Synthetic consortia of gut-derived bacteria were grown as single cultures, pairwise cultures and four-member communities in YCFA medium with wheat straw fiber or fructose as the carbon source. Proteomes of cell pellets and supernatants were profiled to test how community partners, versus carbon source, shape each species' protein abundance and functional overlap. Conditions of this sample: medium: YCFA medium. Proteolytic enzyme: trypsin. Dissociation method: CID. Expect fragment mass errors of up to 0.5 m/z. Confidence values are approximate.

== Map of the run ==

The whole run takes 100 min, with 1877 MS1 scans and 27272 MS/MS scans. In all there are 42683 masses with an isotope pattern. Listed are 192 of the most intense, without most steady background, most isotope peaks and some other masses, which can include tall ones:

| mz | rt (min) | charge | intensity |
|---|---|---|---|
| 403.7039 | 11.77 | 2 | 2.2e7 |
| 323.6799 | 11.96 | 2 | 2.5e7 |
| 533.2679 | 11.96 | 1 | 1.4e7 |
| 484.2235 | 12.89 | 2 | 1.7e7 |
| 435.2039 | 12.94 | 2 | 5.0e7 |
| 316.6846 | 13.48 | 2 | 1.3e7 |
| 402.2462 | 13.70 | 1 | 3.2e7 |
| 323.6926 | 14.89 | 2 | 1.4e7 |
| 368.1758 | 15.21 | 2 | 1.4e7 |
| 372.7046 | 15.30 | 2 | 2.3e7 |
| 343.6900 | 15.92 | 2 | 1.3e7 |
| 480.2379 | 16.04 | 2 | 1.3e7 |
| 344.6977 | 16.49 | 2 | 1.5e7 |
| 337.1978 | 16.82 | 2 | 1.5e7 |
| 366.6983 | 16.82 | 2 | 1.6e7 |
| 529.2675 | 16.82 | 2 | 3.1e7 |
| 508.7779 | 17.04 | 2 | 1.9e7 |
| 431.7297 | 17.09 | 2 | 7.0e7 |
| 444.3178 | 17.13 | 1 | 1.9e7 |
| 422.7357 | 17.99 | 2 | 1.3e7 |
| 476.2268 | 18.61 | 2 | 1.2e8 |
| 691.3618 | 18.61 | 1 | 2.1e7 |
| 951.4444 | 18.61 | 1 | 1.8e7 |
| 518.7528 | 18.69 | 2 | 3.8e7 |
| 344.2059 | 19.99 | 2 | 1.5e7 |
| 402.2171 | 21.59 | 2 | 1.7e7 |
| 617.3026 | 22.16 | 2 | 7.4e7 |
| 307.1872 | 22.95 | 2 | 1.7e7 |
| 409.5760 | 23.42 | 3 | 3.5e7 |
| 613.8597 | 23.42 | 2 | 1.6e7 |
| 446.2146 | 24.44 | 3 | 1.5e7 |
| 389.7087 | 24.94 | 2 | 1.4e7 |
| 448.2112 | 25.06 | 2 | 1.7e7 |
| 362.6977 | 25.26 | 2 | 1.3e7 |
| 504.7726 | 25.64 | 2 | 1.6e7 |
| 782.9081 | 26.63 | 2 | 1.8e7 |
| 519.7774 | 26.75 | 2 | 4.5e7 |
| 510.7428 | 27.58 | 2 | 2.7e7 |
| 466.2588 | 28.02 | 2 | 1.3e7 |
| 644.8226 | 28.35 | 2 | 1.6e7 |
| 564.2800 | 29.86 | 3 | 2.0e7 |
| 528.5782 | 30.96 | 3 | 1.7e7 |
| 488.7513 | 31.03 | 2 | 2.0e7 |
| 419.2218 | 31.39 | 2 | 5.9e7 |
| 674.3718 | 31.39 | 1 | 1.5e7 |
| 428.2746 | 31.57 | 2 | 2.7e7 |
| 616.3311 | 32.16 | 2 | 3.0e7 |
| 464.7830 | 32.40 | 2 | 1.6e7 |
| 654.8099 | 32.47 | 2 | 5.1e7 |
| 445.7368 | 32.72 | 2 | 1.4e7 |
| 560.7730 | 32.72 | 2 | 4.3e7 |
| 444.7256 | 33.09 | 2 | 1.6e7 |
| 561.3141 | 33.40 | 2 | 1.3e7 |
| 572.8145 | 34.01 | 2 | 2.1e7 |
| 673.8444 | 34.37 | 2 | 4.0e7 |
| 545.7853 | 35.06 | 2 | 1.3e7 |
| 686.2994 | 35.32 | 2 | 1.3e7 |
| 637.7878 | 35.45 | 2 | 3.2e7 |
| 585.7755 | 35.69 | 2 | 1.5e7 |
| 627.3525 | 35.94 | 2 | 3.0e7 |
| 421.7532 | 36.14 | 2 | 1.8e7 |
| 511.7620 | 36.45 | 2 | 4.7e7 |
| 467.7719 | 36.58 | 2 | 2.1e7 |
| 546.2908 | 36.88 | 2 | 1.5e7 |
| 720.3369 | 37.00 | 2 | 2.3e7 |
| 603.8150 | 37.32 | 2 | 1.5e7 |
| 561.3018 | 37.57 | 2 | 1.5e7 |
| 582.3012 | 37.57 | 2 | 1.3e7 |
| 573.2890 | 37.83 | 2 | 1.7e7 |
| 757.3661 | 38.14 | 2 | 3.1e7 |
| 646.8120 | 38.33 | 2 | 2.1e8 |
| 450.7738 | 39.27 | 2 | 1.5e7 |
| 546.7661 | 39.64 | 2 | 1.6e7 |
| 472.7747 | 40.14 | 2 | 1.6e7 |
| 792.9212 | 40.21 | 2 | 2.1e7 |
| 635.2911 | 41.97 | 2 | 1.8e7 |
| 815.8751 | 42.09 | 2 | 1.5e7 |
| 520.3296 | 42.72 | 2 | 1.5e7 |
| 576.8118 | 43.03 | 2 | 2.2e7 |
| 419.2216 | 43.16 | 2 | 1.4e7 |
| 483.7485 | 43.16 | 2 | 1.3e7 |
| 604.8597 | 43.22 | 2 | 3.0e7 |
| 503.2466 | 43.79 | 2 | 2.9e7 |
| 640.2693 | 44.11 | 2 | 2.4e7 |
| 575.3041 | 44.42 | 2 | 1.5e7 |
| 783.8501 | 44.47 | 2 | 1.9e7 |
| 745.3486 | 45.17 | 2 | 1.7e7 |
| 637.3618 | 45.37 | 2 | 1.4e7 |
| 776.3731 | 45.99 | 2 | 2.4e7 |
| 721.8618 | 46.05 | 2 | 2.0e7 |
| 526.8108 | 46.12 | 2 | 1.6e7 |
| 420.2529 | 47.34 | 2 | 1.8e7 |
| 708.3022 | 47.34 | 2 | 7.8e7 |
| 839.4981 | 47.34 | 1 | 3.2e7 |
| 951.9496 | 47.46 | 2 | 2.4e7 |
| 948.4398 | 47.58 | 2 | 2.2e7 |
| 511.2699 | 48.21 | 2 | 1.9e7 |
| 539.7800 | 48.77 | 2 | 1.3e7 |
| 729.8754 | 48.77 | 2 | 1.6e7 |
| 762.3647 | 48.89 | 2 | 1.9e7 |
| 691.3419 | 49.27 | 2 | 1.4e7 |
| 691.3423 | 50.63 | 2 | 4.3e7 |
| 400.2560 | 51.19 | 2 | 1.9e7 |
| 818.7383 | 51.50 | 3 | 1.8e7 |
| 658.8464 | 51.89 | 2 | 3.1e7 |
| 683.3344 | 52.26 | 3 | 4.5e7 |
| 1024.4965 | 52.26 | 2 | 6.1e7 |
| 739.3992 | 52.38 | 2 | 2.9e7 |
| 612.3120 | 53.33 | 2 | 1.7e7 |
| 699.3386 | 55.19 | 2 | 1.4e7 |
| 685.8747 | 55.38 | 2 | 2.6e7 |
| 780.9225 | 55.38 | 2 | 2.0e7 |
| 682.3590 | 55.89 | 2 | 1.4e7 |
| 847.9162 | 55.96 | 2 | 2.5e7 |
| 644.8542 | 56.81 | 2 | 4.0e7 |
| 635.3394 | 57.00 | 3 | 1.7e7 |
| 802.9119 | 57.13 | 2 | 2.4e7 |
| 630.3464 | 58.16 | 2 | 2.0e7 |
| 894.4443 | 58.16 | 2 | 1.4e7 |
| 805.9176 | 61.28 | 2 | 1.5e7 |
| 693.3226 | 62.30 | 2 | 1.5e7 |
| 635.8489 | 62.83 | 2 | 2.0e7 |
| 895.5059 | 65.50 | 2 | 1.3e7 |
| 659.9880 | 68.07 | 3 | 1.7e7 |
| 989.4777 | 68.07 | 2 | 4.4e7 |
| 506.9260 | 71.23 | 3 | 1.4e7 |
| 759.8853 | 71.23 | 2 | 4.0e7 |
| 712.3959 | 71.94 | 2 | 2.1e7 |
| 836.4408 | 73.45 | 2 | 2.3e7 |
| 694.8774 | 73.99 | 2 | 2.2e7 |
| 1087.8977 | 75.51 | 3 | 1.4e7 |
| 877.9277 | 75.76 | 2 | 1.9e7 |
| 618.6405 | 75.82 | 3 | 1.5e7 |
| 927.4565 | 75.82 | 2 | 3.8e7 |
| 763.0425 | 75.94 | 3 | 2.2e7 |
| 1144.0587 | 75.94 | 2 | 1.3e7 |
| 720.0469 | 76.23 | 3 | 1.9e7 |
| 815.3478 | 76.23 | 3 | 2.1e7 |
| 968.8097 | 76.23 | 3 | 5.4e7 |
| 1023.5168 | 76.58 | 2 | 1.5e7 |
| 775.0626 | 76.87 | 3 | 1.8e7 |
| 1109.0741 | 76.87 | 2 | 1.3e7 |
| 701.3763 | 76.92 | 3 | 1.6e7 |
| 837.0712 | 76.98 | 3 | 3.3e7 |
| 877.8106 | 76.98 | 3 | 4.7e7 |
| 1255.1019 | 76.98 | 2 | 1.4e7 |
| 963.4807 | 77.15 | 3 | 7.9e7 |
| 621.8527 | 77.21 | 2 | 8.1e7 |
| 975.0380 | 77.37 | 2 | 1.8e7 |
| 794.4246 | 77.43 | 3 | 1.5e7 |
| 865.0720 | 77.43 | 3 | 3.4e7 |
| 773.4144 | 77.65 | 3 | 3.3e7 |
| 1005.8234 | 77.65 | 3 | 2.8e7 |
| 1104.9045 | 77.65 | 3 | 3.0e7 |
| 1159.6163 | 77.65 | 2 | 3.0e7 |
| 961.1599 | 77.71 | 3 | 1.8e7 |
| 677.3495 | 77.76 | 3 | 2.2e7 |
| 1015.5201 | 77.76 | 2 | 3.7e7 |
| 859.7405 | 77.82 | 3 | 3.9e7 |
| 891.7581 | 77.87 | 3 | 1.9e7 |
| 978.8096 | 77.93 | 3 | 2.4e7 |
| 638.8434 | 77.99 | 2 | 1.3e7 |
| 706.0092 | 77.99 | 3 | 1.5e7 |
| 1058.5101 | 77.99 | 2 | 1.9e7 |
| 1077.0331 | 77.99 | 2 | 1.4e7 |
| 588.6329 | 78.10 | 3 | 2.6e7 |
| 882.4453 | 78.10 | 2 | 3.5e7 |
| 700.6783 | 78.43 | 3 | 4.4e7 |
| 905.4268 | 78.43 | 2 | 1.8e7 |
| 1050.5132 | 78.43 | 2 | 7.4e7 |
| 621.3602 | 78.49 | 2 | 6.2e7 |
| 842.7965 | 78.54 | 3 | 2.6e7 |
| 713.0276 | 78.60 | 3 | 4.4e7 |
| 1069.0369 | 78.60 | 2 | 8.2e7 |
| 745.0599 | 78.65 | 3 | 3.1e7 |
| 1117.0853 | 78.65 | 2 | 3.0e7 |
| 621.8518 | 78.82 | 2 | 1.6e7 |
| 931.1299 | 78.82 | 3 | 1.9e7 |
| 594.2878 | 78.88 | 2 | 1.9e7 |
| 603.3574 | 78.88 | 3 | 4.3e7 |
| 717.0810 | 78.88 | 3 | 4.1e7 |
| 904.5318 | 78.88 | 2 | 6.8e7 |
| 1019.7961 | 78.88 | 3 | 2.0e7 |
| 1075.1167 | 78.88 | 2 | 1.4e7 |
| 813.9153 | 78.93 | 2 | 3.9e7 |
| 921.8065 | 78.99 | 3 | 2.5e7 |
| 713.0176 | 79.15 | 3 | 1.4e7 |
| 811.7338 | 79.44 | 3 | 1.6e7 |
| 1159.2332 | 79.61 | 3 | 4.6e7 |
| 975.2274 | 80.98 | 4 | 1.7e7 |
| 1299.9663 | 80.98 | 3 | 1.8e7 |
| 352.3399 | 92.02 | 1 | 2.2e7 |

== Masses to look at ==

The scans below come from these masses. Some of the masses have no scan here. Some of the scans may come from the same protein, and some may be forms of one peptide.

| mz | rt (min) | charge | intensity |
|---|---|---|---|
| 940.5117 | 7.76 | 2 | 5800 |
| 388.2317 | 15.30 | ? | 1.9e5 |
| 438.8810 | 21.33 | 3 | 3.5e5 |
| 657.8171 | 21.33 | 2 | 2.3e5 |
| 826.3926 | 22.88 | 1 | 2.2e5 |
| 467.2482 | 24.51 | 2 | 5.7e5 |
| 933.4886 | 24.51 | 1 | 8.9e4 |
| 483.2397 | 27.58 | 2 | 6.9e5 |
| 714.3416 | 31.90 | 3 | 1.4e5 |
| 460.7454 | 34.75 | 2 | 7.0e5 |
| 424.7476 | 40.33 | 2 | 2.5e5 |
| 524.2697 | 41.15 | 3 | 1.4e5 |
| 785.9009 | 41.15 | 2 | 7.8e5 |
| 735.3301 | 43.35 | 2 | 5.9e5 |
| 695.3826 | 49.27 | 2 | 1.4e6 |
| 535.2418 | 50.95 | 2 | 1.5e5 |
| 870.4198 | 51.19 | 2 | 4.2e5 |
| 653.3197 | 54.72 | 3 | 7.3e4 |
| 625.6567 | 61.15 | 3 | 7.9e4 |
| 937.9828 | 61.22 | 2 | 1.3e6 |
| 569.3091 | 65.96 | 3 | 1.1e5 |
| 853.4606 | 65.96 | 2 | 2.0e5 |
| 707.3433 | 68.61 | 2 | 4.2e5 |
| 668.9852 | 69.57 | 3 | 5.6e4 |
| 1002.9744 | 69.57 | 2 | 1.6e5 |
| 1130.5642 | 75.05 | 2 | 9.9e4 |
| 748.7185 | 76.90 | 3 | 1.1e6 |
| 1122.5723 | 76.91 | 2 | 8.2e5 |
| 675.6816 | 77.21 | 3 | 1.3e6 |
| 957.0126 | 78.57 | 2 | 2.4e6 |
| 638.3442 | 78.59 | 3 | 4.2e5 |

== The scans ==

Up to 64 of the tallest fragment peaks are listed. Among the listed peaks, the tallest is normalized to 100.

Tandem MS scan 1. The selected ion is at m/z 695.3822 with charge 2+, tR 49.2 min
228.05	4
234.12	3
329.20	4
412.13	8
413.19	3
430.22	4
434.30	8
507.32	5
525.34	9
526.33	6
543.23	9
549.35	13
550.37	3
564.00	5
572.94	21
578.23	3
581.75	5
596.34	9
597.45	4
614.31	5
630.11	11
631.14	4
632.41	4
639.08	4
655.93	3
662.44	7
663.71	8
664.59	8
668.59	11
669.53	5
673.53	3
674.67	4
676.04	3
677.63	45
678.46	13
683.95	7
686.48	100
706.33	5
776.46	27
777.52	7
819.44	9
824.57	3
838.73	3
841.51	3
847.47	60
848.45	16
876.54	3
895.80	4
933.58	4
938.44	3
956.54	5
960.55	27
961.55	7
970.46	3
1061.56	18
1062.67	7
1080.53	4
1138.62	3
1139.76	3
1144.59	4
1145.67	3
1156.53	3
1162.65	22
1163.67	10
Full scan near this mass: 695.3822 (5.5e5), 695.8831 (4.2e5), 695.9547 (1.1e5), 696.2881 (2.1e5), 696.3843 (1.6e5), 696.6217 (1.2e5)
Ion assignments: b2 (228.05) | y2 (234.12) | b4-H2O (412.13) | b4 (430.22) | y4 (434.30) | b5-H2O (525.34) | b5 (543.23) | y5 (549.35) | y5+i (550.37) | y11-H2O^2 (572.94) | b6-H2O (596.34) | b6 (614.31) | y6 (662.44) | p-H2O^2 (686.48) | y7 (776.46) | y7+i (777.52) | b8 (841.51) | y8 (847.47) | y8+i (848.45) | b9-H2O (938.44) | b9 (956.54) | y9 (960.55) | y9+i (961.55) | y10 (1061.56) | y10+i (1062.67) | b11-H2O (1138.62) | y11-H2O (1144.59) | b11 (1156.53) | y11 (1162.65) | y11+i (1163.67)
Hits:
1. INTTLANLDSISK (confident, 99%)
Source protein: Putative multiple sugar transport system ATP-binding protein (SAMN02745229_00830, A0A1M5V1Z8, Butyrivibrio fibrisolvens)

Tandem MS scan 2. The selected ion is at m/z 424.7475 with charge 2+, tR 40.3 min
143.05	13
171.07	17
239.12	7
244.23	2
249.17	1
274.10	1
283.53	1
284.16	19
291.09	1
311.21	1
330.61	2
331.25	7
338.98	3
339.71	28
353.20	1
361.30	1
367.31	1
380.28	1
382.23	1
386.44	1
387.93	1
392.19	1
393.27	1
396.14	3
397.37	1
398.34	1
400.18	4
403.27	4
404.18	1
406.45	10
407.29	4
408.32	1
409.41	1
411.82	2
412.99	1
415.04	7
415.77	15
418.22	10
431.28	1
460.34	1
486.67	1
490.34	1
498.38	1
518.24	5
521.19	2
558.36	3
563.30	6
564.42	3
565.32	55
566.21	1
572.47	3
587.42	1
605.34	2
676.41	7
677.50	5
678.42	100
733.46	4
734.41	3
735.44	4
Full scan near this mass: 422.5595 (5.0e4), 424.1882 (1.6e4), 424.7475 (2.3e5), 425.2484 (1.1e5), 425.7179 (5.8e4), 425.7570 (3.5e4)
Ion assignments: a2 (143.05) | b2 (171.07) | y2 (244.23) | b3 (284.16) | y3 (331.25) | y6^2 (339.71) | y4-H2O (400.18) | a4 (403.27) | p-H2O^2 (415.77) | y4 (418.22) | b5 (518.24) | y5 (565.32) | y5+i (566.21) | y6 (678.42)
Hits:
1. GILFSSPK (confident, 99%)
Source protein: Isoleucine--tRNA ligase (ileS, A0A1M6B3W7, Butyrivibrio fibrisolvens)

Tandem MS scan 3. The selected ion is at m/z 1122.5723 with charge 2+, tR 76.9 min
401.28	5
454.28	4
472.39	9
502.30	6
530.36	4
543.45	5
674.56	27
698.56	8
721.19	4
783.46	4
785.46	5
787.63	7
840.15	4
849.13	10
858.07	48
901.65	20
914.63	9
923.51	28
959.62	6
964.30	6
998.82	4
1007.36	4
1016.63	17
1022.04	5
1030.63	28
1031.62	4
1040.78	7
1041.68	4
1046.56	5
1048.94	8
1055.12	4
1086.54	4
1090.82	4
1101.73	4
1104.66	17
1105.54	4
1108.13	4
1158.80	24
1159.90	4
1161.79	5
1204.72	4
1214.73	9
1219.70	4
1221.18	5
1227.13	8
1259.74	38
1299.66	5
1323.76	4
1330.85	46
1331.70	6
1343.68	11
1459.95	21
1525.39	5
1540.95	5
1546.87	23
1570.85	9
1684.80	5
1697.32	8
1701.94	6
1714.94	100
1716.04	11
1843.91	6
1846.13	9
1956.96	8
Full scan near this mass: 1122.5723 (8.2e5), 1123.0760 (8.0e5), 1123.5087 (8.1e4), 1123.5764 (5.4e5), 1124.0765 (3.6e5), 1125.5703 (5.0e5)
Ion assignments: y3 (401.28) | y4-H2O (454.28) | y4 (472.39) | a5 (502.30) | b5 (530.36) | y5 (543.45) | y6 (674.56) | b7 (698.56) | b8 (785.46) | y7 (787.63) | y16-H2O^2 (849.13) | y16^2 (858.07) | y8 (901.65) | b9 (914.63) | y17^2 (923.51) | y19^2 (1016.63) | y9 (1030.63) | y9+i (1031.62) | b11 (1086.54) | y10 (1158.80) | y10+i (1159.90) | b12 (1214.73) | y11 (1259.74) | y12 (1330.85) | y12+i (1331.70) | b13 (1343.68) | y13 (1459.95) | y14 (1546.87) | b15 (1570.85) | b16-NH3 (1684.80) | b16 (1701.94) | y16 (1714.94) | y16+i (1716.04) | b18 (1843.91) | y17 (1846.13) | b19 (1956.96)
Hits:
1. IVGEMPASEATQENIMAAILR (confident, 99%)
Source protein: Putative multiple sugar transport system ATP-binding protein (SAMN02745229_00830, A0A1M5V1Z8, Butyrivibrio fibrisolvens)

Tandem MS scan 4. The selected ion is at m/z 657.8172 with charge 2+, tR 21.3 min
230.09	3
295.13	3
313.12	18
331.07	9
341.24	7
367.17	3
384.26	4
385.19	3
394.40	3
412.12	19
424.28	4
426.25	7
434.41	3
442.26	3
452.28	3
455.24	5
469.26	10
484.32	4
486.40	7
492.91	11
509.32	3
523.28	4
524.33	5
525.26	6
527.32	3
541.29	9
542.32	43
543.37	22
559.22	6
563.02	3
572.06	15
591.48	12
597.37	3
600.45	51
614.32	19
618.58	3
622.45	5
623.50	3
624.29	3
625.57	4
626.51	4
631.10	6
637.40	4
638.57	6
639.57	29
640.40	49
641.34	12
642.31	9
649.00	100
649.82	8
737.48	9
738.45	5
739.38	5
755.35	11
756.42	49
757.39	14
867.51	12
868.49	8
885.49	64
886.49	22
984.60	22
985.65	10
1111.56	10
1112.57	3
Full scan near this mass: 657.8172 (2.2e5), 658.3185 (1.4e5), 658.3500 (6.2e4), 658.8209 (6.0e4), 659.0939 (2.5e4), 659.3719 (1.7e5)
Ion assignments: b3 (230.09) | b4-H2O (313.12) | b4 (331.07) | y3 (341.24) | b5-H2O (412.12) | y4 (455.24) | y9^2 (492.91) | y5-H2O (524.33) | y5-NH3 (525.26) | b6-H2O (541.29) | y5 (542.32) | b6 (559.22) | y11^2 (572.06) | y12-H2O^2 (591.48) | y12^2 (600.45) | y6-H2O (637.40) | p-H2O^2 (649.00) | y7-NH3 (739.38) | b8-H2O (755.35) | y7 (756.42) | y7+i (757.39) | y8-H2O (867.51) | y8 (885.49) | y8+i (886.49) | y9 (984.60) | y9+i (985.65) | b11 (1111.56) | b11+i (1112.57)
Hits:
1. DGGTVETISNHGK (confident, 99%)
Source protein: Putative multiple sugar transport system ATP-binding protein (SAMN02745229_00830, A0A1M5V1Z8, Butyrivibrio fibrisolvens)

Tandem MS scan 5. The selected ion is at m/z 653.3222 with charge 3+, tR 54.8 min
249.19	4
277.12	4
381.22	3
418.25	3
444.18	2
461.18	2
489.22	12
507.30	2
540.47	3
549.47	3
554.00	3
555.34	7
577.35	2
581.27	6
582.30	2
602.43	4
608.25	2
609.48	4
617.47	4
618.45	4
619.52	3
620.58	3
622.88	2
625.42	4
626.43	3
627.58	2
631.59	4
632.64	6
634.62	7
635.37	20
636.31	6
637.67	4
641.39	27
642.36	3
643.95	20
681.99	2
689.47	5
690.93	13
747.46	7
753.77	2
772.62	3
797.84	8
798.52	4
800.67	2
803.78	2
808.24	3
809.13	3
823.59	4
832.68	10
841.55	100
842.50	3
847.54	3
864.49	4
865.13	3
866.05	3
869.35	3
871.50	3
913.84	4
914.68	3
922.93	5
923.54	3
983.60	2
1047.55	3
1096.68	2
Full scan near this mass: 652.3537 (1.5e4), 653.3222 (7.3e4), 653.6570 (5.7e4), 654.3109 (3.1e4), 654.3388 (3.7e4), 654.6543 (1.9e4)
Ion assignments: a2 (249.19) | b2 (277.12) | y4 (581.27) | y4+i (582.30) | y11^2 (690.93) | y12^2 (747.46) | y13^2 (797.84) | y14-H2O^2 (832.68) | y14^2 (841.55) | y15^2 (922.93)
Hits:
1. LYSTIEEADKNLENYR (confident, 99%)
Source protein: Isoleucine--tRNA ligase (ileS, A0A1M6B3W7, Butyrivibrio fibrisolvens)

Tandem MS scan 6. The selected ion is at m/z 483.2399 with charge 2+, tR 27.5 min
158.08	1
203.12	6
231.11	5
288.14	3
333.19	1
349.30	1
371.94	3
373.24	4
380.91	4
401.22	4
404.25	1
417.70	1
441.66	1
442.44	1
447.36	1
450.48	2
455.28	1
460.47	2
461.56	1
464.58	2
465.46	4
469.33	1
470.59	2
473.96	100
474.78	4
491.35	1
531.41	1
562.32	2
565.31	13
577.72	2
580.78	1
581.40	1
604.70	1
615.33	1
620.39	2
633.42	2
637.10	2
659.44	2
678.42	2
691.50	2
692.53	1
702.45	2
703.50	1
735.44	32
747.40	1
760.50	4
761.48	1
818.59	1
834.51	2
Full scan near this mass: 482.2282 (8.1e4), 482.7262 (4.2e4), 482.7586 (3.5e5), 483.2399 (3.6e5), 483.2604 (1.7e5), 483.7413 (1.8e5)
Ion assignments: a2 (203.12) | b2 (231.11) | b3 (288.14) | a4 (373.24) | b4 (401.22) | p-H2O^2 (473.96) | y5 (565.31) | y7 (735.44) | y8 (834.51)
Hits:
1. MVGLSESSR (leaning, 75%)
2. none of these (doubtful, 25%)
Source protein: Putative multiple sugar transport system ATP-binding protein (SAMN02745229_00830, A0A1M5V1Z8, Butyrivibrio fibrisolvens), if the peptide is right

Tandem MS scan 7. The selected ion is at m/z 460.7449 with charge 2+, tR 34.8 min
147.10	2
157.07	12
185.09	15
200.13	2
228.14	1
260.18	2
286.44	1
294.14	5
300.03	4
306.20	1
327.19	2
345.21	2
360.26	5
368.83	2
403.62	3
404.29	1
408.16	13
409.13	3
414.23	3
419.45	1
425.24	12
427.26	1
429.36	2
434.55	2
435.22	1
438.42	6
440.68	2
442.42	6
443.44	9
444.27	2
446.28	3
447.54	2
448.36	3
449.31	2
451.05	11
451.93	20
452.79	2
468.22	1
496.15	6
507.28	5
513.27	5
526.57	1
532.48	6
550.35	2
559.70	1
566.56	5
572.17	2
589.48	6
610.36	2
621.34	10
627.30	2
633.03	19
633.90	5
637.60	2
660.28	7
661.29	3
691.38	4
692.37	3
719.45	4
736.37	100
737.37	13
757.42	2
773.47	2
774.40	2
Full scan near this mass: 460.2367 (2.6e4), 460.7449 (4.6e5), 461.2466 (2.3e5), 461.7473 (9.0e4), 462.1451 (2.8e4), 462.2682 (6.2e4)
Ion assignments: a2 (157.07) | b2 (185.09) | y2 (294.14) | y3 (408.16) | y3+i (409.13) | b4 (414.23) | y7^2 (425.24) | p-H2O^2 (451.93) | b5-NH3 (496.15) | y4 (507.28) | b5 (513.27) | b6-NH3 (610.36) | y5 (621.34) | b6 (627.30) | y6 (736.37) | y6+i (737.37) | b7 (774.40)
Hits:
1. ALDNVNFK (confident, 99%)
Source protein: Putative multiple sugar transport system ATP-binding protein (SAMN02745229_00830, A0A1M5V1Z8, Butyrivibrio fibrisolvens)

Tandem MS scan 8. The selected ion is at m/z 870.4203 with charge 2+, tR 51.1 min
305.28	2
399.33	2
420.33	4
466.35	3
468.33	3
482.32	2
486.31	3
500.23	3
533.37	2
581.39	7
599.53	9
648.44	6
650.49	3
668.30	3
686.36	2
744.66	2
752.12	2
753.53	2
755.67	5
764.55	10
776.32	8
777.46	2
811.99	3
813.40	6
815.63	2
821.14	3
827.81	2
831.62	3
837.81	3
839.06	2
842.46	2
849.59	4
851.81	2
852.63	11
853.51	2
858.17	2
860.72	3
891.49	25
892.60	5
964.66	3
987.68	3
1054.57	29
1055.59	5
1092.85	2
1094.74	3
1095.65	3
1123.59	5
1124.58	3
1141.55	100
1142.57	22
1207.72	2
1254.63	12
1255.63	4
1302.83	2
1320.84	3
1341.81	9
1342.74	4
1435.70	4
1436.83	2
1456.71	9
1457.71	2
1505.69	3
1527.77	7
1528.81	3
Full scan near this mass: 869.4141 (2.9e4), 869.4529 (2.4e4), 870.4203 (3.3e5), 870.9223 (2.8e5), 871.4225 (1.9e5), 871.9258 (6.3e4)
Ion assignments: y3 (305.28) | b4 (399.33) | y4 (420.33) | b5-H2O (468.33) | b5 (486.31) | y5 (533.37) | b6-H2O (581.39) | b6 (599.53) | y6 (648.44) | b7 (686.36) | y14^2 (764.55) | y7 (776.32) | y7+i (777.46) | y15^2 (821.14) | b8-H2O (831.62) | b8 (849.59) | y8 (891.49) | y8+i (892.60) | b9 (964.66) | y9 (1054.57) | y9+i (1055.59) | y10-H2O (1123.59) | y10 (1141.55) | y10+i (1142.57) | b11 (1207.72) | y11 (1254.63) | y11+i (1255.63) | b12-H2O (1302.83) | b12 (1320.84) | y12 (1341.81) | y12+i (1342.74) | b13 (1435.70) | b13+i (1436.83) | y13 (1456.71) | y13+i (1457.71) | b14-NH3 (1505.69) | y14 (1527.77) | y14+i (1528.81)
Hits:
1. VLADSISYDQDLDSAK (confident, 99%)
Source protein: Isoleucine--tRNA ligase (ileS, A0A1M6B3W7, Butyrivibrio fibrisolvens)

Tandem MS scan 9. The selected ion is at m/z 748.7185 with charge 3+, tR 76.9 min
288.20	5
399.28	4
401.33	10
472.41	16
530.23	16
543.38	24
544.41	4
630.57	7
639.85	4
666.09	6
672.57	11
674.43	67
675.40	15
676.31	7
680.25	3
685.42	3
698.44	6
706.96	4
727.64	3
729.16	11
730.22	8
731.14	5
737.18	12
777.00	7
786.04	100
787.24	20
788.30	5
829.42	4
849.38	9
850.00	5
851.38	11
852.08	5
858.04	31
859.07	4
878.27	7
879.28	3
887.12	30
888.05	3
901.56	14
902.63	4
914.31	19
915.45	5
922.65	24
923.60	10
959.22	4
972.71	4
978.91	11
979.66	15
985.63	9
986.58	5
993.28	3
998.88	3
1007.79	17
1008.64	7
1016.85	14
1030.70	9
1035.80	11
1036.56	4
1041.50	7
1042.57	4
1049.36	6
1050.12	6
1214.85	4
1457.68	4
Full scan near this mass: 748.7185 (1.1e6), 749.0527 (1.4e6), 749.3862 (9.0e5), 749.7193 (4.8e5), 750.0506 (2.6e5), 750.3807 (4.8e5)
The same neutral mass as scan 3, at another charge and at about the same time. Shared peaks include that scan's y3, y4, y5, y6, y8, y9, y16^2 and y19^2.
Ion assignments: y2 (288.20) | b4 (399.28) | y3 (401.33) | y4 (472.41) | b5 (530.23) | y5 (543.38) | y5+i (544.41) | y11^2 (630.57) | y12^2 (666.09) | b13^2 (672.57) | y6 (674.43) | y6+i (675.40) | b7 (698.44) | b14^2 (729.16) | b15-H2O^2 (777.00) | b15^2 (786.04) | y16-H2O^2 or y16-NH3^2 (849.38) | b16^2 (851.38) | y16^2 (858.04) | b17^2 (887.12) | y8 (901.56) | y8+i (902.63) | b9 (914.31) | b9+i (915.45) | b18^2 (922.65) | b19^2 or y18-H2O^2 (978.91) | b10 (985.63) | b10+i (986.58) | y19-H2O^2 (1007.79) | y19^2 (1016.85) | y9 (1030.70) | b20^2 (1035.80) | b14 (1457.68)
Hits:
1. IVGEMPASEATQENIMAAILR (confident, 99%)
Source protein: Putative multiple sugar transport system ATP-binding protein (SAMN02745229_00830, A0A1M5V1Z8, Butyrivibrio fibrisolvens)

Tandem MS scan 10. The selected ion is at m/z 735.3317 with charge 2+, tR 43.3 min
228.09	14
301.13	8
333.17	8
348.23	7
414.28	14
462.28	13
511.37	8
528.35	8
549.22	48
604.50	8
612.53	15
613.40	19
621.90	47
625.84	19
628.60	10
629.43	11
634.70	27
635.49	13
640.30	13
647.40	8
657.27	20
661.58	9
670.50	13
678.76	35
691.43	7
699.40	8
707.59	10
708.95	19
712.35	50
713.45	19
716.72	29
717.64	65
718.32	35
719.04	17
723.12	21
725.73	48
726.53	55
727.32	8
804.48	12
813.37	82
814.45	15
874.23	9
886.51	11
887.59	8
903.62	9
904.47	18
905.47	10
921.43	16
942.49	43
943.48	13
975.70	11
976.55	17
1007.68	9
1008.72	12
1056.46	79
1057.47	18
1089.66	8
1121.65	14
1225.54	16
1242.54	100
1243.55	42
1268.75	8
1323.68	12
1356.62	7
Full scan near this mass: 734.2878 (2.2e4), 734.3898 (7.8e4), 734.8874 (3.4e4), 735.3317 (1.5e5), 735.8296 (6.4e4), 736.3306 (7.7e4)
Ion assignments: b2 (228.09) | y3 (333.17) | b3 (414.28) | y4 (462.28) | b4-NH3 (511.37) | b4 (528.35) | y5 (549.22) | y10^2 (621.90) | b5-NH3 (640.30) | b5 (657.27) | y11^2 (678.76) | y6 (712.35) | y6+i (713.45) | p-H2O^2 (726.53) | y7 (813.37) | y7+i (814.45) | b7-NH3 (904.47) | b7-NH3+i (905.47) | b7 (921.43) | y8 (942.49) | y8+i (943.48) | y9 (1056.46) | y9+i (1057.47) | y10-NH3 (1225.54) | y10 (1242.54) | y10+i (1243.55) | b11 (1323.68) | y11 (1356.62)
Hits:
1. INWNETYSEADK (confident, 99%)
Source protein: Putative multiple sugar transport system ATP-binding protein (SAMN02745229_00830, A0A1M5V1Z8, Butyrivibrio fibrisolvens)

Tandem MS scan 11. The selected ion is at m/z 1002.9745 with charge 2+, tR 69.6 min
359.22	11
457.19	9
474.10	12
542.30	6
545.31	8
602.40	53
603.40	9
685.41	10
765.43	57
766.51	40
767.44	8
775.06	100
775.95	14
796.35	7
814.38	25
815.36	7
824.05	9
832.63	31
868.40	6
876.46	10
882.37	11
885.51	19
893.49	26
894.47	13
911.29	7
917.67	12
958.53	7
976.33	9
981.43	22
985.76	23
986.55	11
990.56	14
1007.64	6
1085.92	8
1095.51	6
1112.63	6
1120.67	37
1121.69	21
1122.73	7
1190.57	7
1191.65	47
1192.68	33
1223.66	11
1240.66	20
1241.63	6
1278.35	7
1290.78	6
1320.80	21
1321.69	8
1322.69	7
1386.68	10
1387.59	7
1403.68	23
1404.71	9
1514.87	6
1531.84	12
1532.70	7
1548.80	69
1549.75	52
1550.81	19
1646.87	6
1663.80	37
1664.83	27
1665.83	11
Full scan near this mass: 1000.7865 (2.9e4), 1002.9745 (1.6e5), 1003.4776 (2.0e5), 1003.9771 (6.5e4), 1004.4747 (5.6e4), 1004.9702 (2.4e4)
Ion assignments: y3 (359.22) | b5 (457.19) | y5 (545.31) | y6 (602.40) | y6+i (603.40) | b7 (685.41) | y7 (765.43) | y14^2 (775.06) | b8-H2O (796.35) | b8 (814.38) | b8+i (815.36) | y15^2 (832.63) | b9-NH3 (868.40) | y8-NH3 (876.46) | b9 (885.51) | y8 (893.49) | y8+i (894.47) | y17^2 (917.67) | b10-NH3 (981.43) | y9-NH3 (990.56) | y9 (1007.64) | b11-NH3 (1095.51) | b11 (1112.63) | y10 (1120.67) | y10+i (1121.69) | y11 (1191.65) | y11+i (1192.68) | b12-NH3 (1223.66) | b12 (1240.66) | b12+i (1241.63) | y12 (1320.80) | y12+i (1321.69) | b13-NH3 (1386.68) | b13-NH3+i (1387.59) | b13 (1403.68) | b13+i (1404.71) | b15 or y14-NH3 (1531.84) | y14 (1548.80) | y14+i (1549.75) | y15 (1663.80) | y15+i (1664.83)
Hits:
1. GNAVDPMEALNQYGADAIR (confident, 99%)
Source protein: Isoleucine--tRNA ligase (ileS, A0A1M6B3W7, Butyrivibrio fibrisolvens)

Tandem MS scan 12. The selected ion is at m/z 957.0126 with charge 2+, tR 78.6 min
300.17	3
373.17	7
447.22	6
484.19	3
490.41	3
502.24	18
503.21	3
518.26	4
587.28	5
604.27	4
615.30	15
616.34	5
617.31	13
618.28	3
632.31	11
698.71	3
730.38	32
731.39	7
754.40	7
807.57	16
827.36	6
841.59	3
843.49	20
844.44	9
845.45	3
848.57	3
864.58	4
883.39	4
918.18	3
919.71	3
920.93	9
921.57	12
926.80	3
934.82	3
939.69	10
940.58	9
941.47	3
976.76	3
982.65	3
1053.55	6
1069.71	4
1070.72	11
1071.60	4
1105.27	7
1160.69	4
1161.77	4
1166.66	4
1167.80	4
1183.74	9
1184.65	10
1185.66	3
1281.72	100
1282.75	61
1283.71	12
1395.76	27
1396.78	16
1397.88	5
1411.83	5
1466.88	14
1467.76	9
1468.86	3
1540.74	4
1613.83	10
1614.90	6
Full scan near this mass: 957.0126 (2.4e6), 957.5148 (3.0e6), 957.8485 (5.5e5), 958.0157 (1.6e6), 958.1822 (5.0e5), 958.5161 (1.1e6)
Ion assignments: b2 (300.17) | y3 (373.17) | b3 (447.22) | y4-H2O (484.19) | a4 (490.41) | y4 (502.24) | y4+i (503.21) | b4 (518.26) | a5 (604.27) | b5-NH3 (615.30) | b5-NH3+i (616.34) | y5 (617.31) | y5+i (618.28) | b5 (632.31) | y6 (730.38) | y6+i (731.39) | y14^2 (807.57) | b7-NH3 (827.36) | y7 (843.49) | b7 (844.44) | b7+i (845.45) | b9-NH3 (1053.55) | y9 (1069.71) | b9 (1070.72) | b9+i (1071.60) | b10 (1183.74) | y10 (1184.65) | y10+i (1185.66) | y11 (1281.72) | y11+i (1282.75) | y12 (1395.76) | y12+i (1396.78) | b12 (1411.83) | y13 (1466.88) | y13+i (1467.76) | b13 (1540.74) | y14 (1613.83) | y14+i (1614.90)
Hits:
1. WLFANPDILILDEPTR (confident, 99%)
Source protein: Putative multiple sugar transport system ATP-binding protein (SAMN02745229_00830, A0A1M5V1Z8, Butyrivibrio fibrisolvens)

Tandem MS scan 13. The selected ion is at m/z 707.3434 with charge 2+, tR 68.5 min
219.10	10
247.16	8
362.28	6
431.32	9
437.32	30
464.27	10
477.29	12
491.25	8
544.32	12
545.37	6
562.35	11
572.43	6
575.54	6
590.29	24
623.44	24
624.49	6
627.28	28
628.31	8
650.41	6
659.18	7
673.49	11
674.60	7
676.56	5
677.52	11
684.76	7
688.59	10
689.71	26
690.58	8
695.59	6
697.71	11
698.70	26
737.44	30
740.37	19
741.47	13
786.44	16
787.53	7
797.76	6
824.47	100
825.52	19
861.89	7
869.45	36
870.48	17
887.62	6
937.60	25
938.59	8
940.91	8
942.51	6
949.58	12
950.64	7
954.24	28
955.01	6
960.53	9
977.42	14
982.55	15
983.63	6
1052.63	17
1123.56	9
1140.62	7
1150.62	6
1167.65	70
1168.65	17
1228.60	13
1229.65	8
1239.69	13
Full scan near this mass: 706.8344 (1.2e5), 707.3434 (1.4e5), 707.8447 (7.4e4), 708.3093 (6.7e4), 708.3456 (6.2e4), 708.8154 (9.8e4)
Ion assignments: a2 (219.10) | b2 (247.16) | b3 (362.28) | y3 (437.32) | b4 (477.29) | a5 (562.35) | b5-H2O (572.43) | b5 (590.29) | y4 (623.44) | y4+i (624.49) | b6 (677.52) | p-H2O^2 (698.70) | y5 (737.44) | y6 (824.47) | y6+i (825.52) | y7 (937.60) | y7+i (938.59) | b8-NH3 (960.53) | b8 (977.42) | y8 (1052.63) | b9-NH3 (1123.56) | b9 (1140.62) | y9-NH3 (1150.62) | y9 (1167.65) | y9+i (1168.65) | b10 (1239.69)
Hits:
1. FVDDLSNWYVR (confident, 99%)
Source protein: Isoleucine--tRNA ligase (ileS, A0A1M6B3W7, Butyrivibrio fibrisolvens)

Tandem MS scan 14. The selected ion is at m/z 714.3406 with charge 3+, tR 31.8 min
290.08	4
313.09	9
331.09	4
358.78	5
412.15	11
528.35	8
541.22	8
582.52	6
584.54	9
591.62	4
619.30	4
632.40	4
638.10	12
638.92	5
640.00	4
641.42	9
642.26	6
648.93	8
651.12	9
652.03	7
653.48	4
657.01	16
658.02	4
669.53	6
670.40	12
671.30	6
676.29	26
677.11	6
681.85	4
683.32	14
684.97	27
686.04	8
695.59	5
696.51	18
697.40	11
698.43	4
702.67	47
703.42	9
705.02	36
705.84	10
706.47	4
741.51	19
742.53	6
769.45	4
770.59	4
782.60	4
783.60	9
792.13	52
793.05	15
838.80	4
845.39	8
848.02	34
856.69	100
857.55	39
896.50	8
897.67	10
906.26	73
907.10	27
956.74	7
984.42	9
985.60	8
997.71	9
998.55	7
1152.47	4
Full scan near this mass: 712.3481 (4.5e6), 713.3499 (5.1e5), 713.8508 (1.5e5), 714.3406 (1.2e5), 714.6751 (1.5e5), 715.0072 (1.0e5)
Ion assignments: y2 (290.08) | b4-H2O (313.09) | b4 (331.09) | y6^2 (358.78) | b5-H2O (412.15) | b6-H2O (541.22) | y10^2 (584.54) | y5 (619.30) | y17^3 (638.10) | y11^2 (641.42) | b13^2 (648.93) | y12^2 (684.97) | y13^2 (741.51) | y14^2 (792.13) | y7 (845.39) | y15^2 (856.69) | y16^2 (906.26) | y17^2 (956.74) | b19^2 (984.42)
Hits:
1. DGGTVETISNHGKEPISEDR (confident, 99%)
Source protein: Putative multiple sugar transport system ATP-binding protein (SAMN02745229_00830, A0A1M5V1Z8, Butyrivibrio fibrisolvens)

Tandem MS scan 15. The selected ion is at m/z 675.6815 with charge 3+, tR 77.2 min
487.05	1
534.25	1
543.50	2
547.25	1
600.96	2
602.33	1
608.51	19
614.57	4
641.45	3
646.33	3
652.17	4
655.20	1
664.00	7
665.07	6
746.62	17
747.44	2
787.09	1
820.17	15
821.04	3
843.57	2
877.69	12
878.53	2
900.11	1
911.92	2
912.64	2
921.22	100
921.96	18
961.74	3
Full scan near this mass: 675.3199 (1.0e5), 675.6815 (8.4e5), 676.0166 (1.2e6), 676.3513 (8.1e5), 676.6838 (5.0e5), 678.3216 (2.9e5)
Ion assignments: y10^2 (600.96) | y15-H2O^3 (608.51) | y15^3 (614.57) | y16^3 (652.17) | y12^2 (746.62) | y13^2 (820.17) | y14^2 (877.69) | y15-H2O^2 (911.92) | y15^2 (921.22)
Hits:
1. ALSDFYQDIVRDELNVK (confident, 99%)
Source protein: Isoleucine--tRNA ligase (ileS, A0A1M6B3W7, Butyrivibrio fibrisolvens)

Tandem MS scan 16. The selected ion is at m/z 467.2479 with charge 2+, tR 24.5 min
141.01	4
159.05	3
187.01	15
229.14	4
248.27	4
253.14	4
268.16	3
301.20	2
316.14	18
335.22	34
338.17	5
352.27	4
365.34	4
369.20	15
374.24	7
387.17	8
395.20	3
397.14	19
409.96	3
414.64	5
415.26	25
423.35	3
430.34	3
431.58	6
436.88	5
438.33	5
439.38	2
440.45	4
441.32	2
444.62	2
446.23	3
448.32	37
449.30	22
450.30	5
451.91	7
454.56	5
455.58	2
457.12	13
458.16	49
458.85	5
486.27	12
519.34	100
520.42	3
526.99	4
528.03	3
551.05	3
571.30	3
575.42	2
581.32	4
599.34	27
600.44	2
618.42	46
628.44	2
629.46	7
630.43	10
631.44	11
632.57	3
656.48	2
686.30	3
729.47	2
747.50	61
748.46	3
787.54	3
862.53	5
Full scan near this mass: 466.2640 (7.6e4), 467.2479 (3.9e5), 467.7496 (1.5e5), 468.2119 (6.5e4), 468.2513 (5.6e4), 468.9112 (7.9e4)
Ion assignments: a2 (159.05) | b2 (187.01) | y2 (248.27) | b3 (316.14) | y3 (335.22) | a4 (387.17) | b4-H2O (397.14) | b4 (415.26) | y4-H2O (430.34) | y4 (448.32) | p-H2O^2 (458.16) | b5 (486.27) | y5 (519.34) | y5+i (520.42) | a6 (571.30) | b6-H2O (581.32) | b6 (599.34) | y6 (618.42) | b7 (686.30) | y7-H2O (729.47) | y7 (747.50) | y7+i (748.46) | b8 (787.54) | y8 (862.53)
Hits:
1. ADEVALSTK (confident, 99%)
Source protein: Isoleucine--tRNA ligase (ileS, A0A1M6B3W7, Butyrivibrio fibrisolvens)

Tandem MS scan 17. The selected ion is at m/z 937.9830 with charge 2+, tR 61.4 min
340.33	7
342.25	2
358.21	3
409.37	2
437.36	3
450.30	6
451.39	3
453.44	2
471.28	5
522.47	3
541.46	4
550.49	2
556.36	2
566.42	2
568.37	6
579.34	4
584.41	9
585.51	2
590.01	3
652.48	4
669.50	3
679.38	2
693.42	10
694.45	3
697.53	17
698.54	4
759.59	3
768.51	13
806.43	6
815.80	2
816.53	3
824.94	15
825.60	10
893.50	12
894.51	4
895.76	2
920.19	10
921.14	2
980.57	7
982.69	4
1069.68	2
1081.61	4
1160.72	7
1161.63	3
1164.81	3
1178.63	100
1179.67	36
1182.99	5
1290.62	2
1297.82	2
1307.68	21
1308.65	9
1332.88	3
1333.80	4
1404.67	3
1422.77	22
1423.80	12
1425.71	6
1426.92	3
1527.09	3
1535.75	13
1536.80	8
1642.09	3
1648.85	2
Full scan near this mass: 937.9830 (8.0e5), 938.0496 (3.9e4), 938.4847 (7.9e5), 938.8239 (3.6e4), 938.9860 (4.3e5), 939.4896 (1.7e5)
Ion assignments: b3 (340.33) | y4 (450.30) | b4 (453.44) | y10^2 (541.46) | b5-H2O (550.49) | b5 (568.37) | y5 (579.34) | y11^2 (590.01) | a6 (669.50) | b6-H2O (679.38) | y6 (693.42) | y6+i (694.45) | b6 (697.53) | b6+i (698.54) | y14^2 (768.51) | y7 (806.43) | y15^2 (824.94) | y8 (893.50) | y8+i (894.51) | y9 (980.57) | b9 (982.69) | b10 (1069.68) | y10 (1081.61) | y11-H2O (1160.72) | b11-H2O (1164.81) | y11 (1178.63) | y11+i (1179.67) | y12-NH3 (1290.62) | y12 (1307.68) | y12+i (1308.65) | y13-H2O (1404.67) | y13 (1422.77) | y13+i (1423.80) | b13 (1425.71) | y14 (1535.75) | y14+i (1536.80) | y15 (1648.85)
Hits:
1. LLILDEPTSSLNETDSK (confident, 99%)
Source protein: Putative multiple sugar transport system ATP-binding protein (SAMN02745229_00830, A0A1M5V1Z8, Butyrivibrio fibrisolvens)

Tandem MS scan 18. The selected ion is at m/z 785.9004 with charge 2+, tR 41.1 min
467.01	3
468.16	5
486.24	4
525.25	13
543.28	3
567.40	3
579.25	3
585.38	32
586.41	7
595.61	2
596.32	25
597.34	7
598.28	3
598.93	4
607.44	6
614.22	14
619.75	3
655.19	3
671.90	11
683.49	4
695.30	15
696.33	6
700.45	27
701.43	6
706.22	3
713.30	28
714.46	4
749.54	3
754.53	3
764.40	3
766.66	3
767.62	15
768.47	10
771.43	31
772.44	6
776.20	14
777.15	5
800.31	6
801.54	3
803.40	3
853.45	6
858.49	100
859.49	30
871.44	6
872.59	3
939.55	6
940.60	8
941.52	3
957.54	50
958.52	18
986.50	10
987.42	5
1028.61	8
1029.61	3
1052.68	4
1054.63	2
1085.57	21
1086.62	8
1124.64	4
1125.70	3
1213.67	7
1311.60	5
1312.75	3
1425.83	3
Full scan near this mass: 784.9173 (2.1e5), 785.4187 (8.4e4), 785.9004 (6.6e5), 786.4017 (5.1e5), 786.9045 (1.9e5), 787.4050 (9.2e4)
Ion assignments: b4-H2O (468.16) | b4 (486.24) | b5-H2O (525.25) | b5 (543.28) | y5-H2O (567.40) | y5 (585.38) | b6-H2O (596.32) | y12^2 (607.44) | b6 (614.22) | y13^2 (671.90) | b7-H2O (695.30) | y6 (700.45) | y6+i (701.43) | b7 (713.30) | b7+i (714.46) | y7 (771.43) | b8 (800.31) | b9-H2O (853.45) | y8 (858.49) | y8+i (859.49) | b9 (871.44) | b9+i (872.59) | y9-H2O (939.55) | y9-NH3 (940.60) | y9-NH3+i (941.52) | y9 (957.54) | y9+i (958.52) | b10 (986.50) | b10+i (987.42) | y10 (1028.61) | y10+i (1029.61) | y11 (1085.57) | y11+i (1086.62) | y12 (1213.67) | b13 (1311.60) | b13+i (1312.75)
Hits:
1. EVEQGAVSADPEVLK (confident, 99%)
Source protein: Isoleucine--tRNA ligase (ileS, A0A1M6B3W7, Butyrivibrio fibrisolvens)

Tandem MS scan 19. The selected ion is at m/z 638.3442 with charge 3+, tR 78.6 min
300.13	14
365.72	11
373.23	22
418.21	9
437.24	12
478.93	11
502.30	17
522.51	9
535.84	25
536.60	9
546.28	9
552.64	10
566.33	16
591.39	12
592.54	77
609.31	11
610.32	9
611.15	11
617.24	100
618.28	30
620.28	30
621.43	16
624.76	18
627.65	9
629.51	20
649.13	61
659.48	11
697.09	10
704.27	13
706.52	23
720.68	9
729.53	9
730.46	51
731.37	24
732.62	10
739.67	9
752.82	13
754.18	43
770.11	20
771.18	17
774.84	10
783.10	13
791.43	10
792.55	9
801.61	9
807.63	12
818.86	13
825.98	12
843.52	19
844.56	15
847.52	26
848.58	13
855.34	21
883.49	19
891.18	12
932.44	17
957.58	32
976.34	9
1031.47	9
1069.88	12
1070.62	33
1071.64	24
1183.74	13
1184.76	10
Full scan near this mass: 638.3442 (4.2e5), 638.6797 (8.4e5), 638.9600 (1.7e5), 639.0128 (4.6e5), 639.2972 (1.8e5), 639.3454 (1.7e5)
Same neutral mass as scan 12, in a different charge state and at about the same time. Shared peaks include that scan's b9, b10, y3, y4, y5, y6, y7 and y14^2.
Ion assignments: b2 (300.13) | y3 (373.23) | y8^2 (478.93) | y4 (502.30) | b10^2 (592.54) | y5 (617.24) | y5+i (618.28) | b11^2 (649.13) | b12^2 (706.52) | b6 (729.53) | y6 (730.46) | y6+i (731.37) | y14^2 (807.63) | y7 (843.52) | b8 (957.58) | b9 (1070.62) | b9+i (1071.64) | b10 (1183.74)
Hits:
1. WLFANPDILILDEPTR (confident, 99%)
Source protein: Putative multiple sugar transport system ATP-binding protein (SAMN02745229_00830, A0A1M5V1Z8, Butyrivibrio fibrisolvens)

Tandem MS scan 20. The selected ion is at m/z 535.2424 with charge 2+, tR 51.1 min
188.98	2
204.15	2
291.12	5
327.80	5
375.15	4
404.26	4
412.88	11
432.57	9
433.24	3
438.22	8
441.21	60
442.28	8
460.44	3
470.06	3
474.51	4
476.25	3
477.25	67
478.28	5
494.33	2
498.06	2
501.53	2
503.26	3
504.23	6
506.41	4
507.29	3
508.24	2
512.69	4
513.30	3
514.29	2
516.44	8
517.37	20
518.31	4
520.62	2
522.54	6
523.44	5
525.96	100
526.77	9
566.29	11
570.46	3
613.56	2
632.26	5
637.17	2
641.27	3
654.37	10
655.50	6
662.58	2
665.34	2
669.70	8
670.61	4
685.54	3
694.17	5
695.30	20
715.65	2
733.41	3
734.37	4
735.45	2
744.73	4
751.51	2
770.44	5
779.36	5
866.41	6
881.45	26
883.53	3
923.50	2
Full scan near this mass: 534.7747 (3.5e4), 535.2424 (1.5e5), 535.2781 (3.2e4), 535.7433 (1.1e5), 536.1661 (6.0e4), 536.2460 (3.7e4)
Ion assignments: y2 (204.15) | y3 (291.12) | b3 (375.15) | y4 (438.22) | y7^2 (441.21) | a4 (476.25) | b4 (504.23) | p-H2O^2 (525.96) | y5 (566.29) | b5 (632.26) | y6 (695.30) | b6 (779.36) | b7 (866.41) | y7 (881.45) | b8 (923.50)
Hits:
1. GMWEQFSGK (confident, 99%)
Source protein: Isoleucine--tRNA ligase (ileS, A0A1M6B3W7, Butyrivibrio fibrisolvens)

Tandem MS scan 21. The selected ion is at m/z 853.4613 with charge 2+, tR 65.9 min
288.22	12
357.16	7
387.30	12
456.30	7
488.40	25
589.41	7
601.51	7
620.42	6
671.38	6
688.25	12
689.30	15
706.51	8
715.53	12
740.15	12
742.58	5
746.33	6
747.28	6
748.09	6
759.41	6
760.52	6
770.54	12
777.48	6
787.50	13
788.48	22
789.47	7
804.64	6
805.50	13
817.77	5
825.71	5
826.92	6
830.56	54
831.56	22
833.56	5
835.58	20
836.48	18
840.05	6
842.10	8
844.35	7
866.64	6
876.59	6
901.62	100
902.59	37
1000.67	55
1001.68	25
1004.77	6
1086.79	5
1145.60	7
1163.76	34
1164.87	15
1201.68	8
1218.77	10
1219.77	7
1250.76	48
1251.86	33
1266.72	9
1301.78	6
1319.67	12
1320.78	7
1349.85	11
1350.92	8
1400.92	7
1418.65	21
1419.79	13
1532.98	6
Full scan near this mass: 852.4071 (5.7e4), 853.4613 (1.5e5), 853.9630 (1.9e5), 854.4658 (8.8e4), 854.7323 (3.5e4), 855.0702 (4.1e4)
Ion assignments: y2 (288.22) | b3 (357.16) | y3 (387.30) | b4 (456.30) | y4 (488.40) | y5 (601.51) | b6-NH3 (689.30) | b6 (706.51) | y6 (715.53) | y13^2 (740.15) | a7 (777.48) | b7-H2O (787.50) | b7-NH3 (788.48) | b7-NH3+i (789.47) | b7 (805.50) | y7 (830.56) | y7+i (831.56) | b8 (876.59) | y8 (901.62) | y8+i (902.59) | y9 (1000.67) | y9+i (1001.68) | y10 (1163.76) | y10+i (1164.87) | b11-NH3 (1201.68) | b11 (1218.77) | b11+i (1219.77) | y11 (1250.76) | y11+i (1251.86) | b12-H2O (1301.78) | b12 (1319.67) | b12+i (1320.78) | y12 (1349.85) | y12+i (1350.92) | b13-H2O (1400.92) | b13 (1418.65) | b13+i (1419.79)
Hits:
1. LNEVSYVADNITVLR (confident, 99%)
Source protein: Putative multiple sugar transport system ATP-binding protein (SAMN02745229_00830, A0A1M5V1Z8, Butyrivibrio fibrisolvens)

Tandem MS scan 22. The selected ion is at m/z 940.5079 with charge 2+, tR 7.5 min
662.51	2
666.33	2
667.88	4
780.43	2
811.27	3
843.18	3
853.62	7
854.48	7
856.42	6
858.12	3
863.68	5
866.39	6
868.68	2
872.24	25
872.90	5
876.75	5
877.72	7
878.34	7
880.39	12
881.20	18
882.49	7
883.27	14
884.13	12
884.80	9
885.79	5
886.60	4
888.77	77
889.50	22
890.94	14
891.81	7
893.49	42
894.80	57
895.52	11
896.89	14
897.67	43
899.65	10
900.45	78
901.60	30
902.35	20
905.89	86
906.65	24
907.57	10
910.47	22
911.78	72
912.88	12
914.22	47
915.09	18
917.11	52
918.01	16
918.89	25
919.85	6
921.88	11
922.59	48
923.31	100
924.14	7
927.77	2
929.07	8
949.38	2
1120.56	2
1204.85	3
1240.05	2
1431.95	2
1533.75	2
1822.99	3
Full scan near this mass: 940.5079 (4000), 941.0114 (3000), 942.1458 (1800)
Ion assignments: none made
Hits: unknown

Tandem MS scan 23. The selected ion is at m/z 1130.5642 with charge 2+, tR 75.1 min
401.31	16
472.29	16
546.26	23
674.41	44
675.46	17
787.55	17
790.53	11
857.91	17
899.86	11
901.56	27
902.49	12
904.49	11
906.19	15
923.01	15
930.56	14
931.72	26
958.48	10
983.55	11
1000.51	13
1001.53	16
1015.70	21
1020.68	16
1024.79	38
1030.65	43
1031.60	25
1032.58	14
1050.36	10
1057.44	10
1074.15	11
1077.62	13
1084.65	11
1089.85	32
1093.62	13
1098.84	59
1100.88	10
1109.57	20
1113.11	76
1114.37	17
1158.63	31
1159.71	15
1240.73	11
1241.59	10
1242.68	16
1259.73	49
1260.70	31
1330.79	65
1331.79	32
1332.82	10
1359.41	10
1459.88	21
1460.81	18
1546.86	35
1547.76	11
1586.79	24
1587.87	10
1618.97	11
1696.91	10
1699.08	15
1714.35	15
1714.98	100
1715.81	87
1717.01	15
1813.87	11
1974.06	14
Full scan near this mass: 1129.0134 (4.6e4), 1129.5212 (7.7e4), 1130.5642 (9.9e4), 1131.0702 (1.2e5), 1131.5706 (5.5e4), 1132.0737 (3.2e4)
Compared with scan 9, the neutral mass is about 15.98 Da heavier. The peaks in common include that scan's y3, y4, y6, y8, y9 and y16^2. Moved by the same mass, divided by the ion's charge: that scan's b5 to 546.26, b9 to 930.56, b10 to 1001.53, y19^2 to 1024.79.
Ion assignments: y3 (401.31) | y4 (472.29) | b5 (546.26) | y6 (674.41) | y6+i (675.46) | y7 (787.55) | y16^2 (857.91) | y8 (901.56) | b9 (930.56) | y17^2 (931.72) | b10-H2O (983.55) | b10 (1001.53) | y19-H2O^2 (1015.70) | y19^2 (1024.79) | y9 (1030.65) | y9+i (1031.60) | y20^2 (1074.15) | y10 (1158.63) | y10+i (1159.71) | y11-NH3 (1242.68) | y11 (1259.73) | y11+i (1260.70) | y12 (1330.79) | y12+i (1331.79) | y13 (1459.88) | y13+i (1460.81) | y14 (1546.86) | y14+i (1547.76) | b15 (1586.79) | b15+i (1587.87) | y16-H2O (1696.91) | y16 (1714.98) | y16+i (1715.81) | y18-NH3 (1974.06)
Hits:
1. IVGEM[Oxidation]PASEATQENIMAAILR (confident, 99%)
Source protein: Putative multiple sugar transport system ATP-binding protein (SAMN02745229_00830, A0A1M5V1Z8, Butyrivibrio fibrisolvens)

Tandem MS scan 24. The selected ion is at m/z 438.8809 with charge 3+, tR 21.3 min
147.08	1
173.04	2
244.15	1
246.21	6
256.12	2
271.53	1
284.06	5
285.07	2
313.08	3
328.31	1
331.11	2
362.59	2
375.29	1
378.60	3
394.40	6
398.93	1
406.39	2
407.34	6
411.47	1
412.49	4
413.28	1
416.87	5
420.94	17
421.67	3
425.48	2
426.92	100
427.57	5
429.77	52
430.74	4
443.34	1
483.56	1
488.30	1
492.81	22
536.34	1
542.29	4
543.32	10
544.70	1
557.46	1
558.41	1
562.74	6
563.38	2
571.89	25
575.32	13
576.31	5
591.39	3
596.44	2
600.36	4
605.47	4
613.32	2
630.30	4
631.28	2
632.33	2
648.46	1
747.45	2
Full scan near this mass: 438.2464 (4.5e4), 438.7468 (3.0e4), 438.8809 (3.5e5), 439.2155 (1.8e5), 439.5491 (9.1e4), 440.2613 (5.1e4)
Same neutral mass as scan 4, in a different charge state and at about the same time. The peaks in common include scan 4's y5, y9^2, y11^2 and y12^2.
Ion assignments: b2 (173.04) | b4-H2O (313.08) | b9-H2O^2 (421.67) | y9^2 (492.81) | y5 (542.29) | y10^2 (543.32) | y11^2 (571.89) | y12^2 (600.36)
Hits:
1. DGGTVETISNHGK (confident, 99%)
Source protein: Putative multiple sugar transport system ATP-binding protein (SAMN02745229_00830, A0A1M5V1Z8, Butyrivibrio fibrisolvens)

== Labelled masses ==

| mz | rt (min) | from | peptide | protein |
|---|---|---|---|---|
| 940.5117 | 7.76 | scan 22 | no label | - |
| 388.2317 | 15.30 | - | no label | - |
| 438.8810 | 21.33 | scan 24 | DGGTVETISNHGK | Putative multiple sugar transport system ATP-binding protein (A0A1M5V1Z8) |
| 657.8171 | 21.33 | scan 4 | DGGTVETISNHGK | Putative multiple sugar transport system ATP-binding protein (A0A1M5V1Z8) |
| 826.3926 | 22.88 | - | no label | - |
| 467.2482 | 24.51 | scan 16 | ADEVALSTK | ileS |
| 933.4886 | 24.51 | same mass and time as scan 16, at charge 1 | ADEVALSTK | ileS |
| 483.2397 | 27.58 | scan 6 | MVGLSESSR (uncertain) | Putative multiple sugar transport system ATP-binding protein (A0A1M5V1Z8), if the peptide is right |
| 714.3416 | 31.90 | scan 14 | DGGTVETISNHGKEPISEDR | Putative multiple sugar transport system ATP-binding protein (A0A1M5V1Z8) |
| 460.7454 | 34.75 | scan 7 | ALDNVNFK | Putative multiple sugar transport system ATP-binding protein (A0A1M5V1Z8) |
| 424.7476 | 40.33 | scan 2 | GILFSSPK | ileS |
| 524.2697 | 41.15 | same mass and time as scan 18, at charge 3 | EVEQGAVSADPEVLK | ileS |
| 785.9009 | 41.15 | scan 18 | EVEQGAVSADPEVLK | ileS |
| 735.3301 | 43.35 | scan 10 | INWNETYSEADK | Putative multiple sugar transport system ATP-binding protein (A0A1M5V1Z8) |
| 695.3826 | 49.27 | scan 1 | INTTLANLDSISK | Putative multiple sugar transport system ATP-binding protein (A0A1M5V1Z8) |
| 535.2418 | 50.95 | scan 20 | GMWEQFSGK | ileS |
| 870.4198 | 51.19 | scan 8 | VLADSISYDQDLDSAK | ileS |
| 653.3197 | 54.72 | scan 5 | LYSTIEEADKNLENYR | ileS |
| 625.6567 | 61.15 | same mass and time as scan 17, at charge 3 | LLILDEPTSSLNETDSK | Putative multiple sugar transport system ATP-binding protein (A0A1M5V1Z8) |
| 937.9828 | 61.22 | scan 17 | LLILDEPTSSLNETDSK | Putative multiple sugar transport system ATP-binding protein (A0A1M5V1Z8) |
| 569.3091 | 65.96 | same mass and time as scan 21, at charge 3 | LNEVSYVADNITVLR | Putative multiple sugar transport system ATP-binding protein (A0A1M5V1Z8) |
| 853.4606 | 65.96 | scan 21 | LNEVSYVADNITVLR | Putative multiple sugar transport system ATP-binding protein (A0A1M5V1Z8) |
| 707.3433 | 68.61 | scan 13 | FVDDLSNWYVR | ileS |
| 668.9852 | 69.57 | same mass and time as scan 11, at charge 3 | GNAVDPMEALNQYGADAIR | ileS |
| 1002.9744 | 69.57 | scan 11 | GNAVDPMEALNQYGADAIR | ileS |
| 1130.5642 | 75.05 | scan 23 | IVGEM[Oxidation]PASEATQENIMAAILR | Putative multiple sugar transport system ATP-binding protein (A0A1M5V1Z8) |
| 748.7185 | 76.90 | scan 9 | IVGEMPASEATQENIMAAILR | Putative multiple sugar transport system ATP-binding protein (A0A1M5V1Z8) |
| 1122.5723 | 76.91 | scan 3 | IVGEMPASEATQENIMAAILR | Putative multiple sugar transport system ATP-binding protein (A0A1M5V1Z8) |
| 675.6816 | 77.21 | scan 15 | ALSDFYQDIVRDELNVK | ileS |
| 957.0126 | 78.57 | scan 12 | WLFANPDILILDEPTR | Putative multiple sugar transport system ATP-binding protein (A0A1M5V1Z8) |
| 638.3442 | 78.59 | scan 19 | WLFANPDILILDEPTR | Putative multiple sugar transport system ATP-binding protein (A0A1M5V1Z8) |

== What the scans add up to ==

- Scans 1, 3, 4, 7, 9, 10, 12, 14, 17, 19, 21, 23 and 24: 9 peptides of Putative multiple sugar transport system ATP-binding protein (SAMN02745229_00830, A0A1M5V1Z8, Butyrivibrio fibrisolvens). These scans cover residues 18-25, 113-124, 162-178, 201-235, 364-376, 423-438 and 487-507 of its 514 residues. Scan 6 may belong here too.
- Scans 2, 5, 8, 11, 13, 15, 16, 18 and 20: 9 peptides of Isoleucine--tRNA ligase (ileS, A0A1M6B3W7, Butyrivibrio fibrisolvens). These scans cover residues 129-137, 383-397, 403-410, 627-645, 715-730, 741-751, 871-887 and 1033-1057 of its 1073 residues.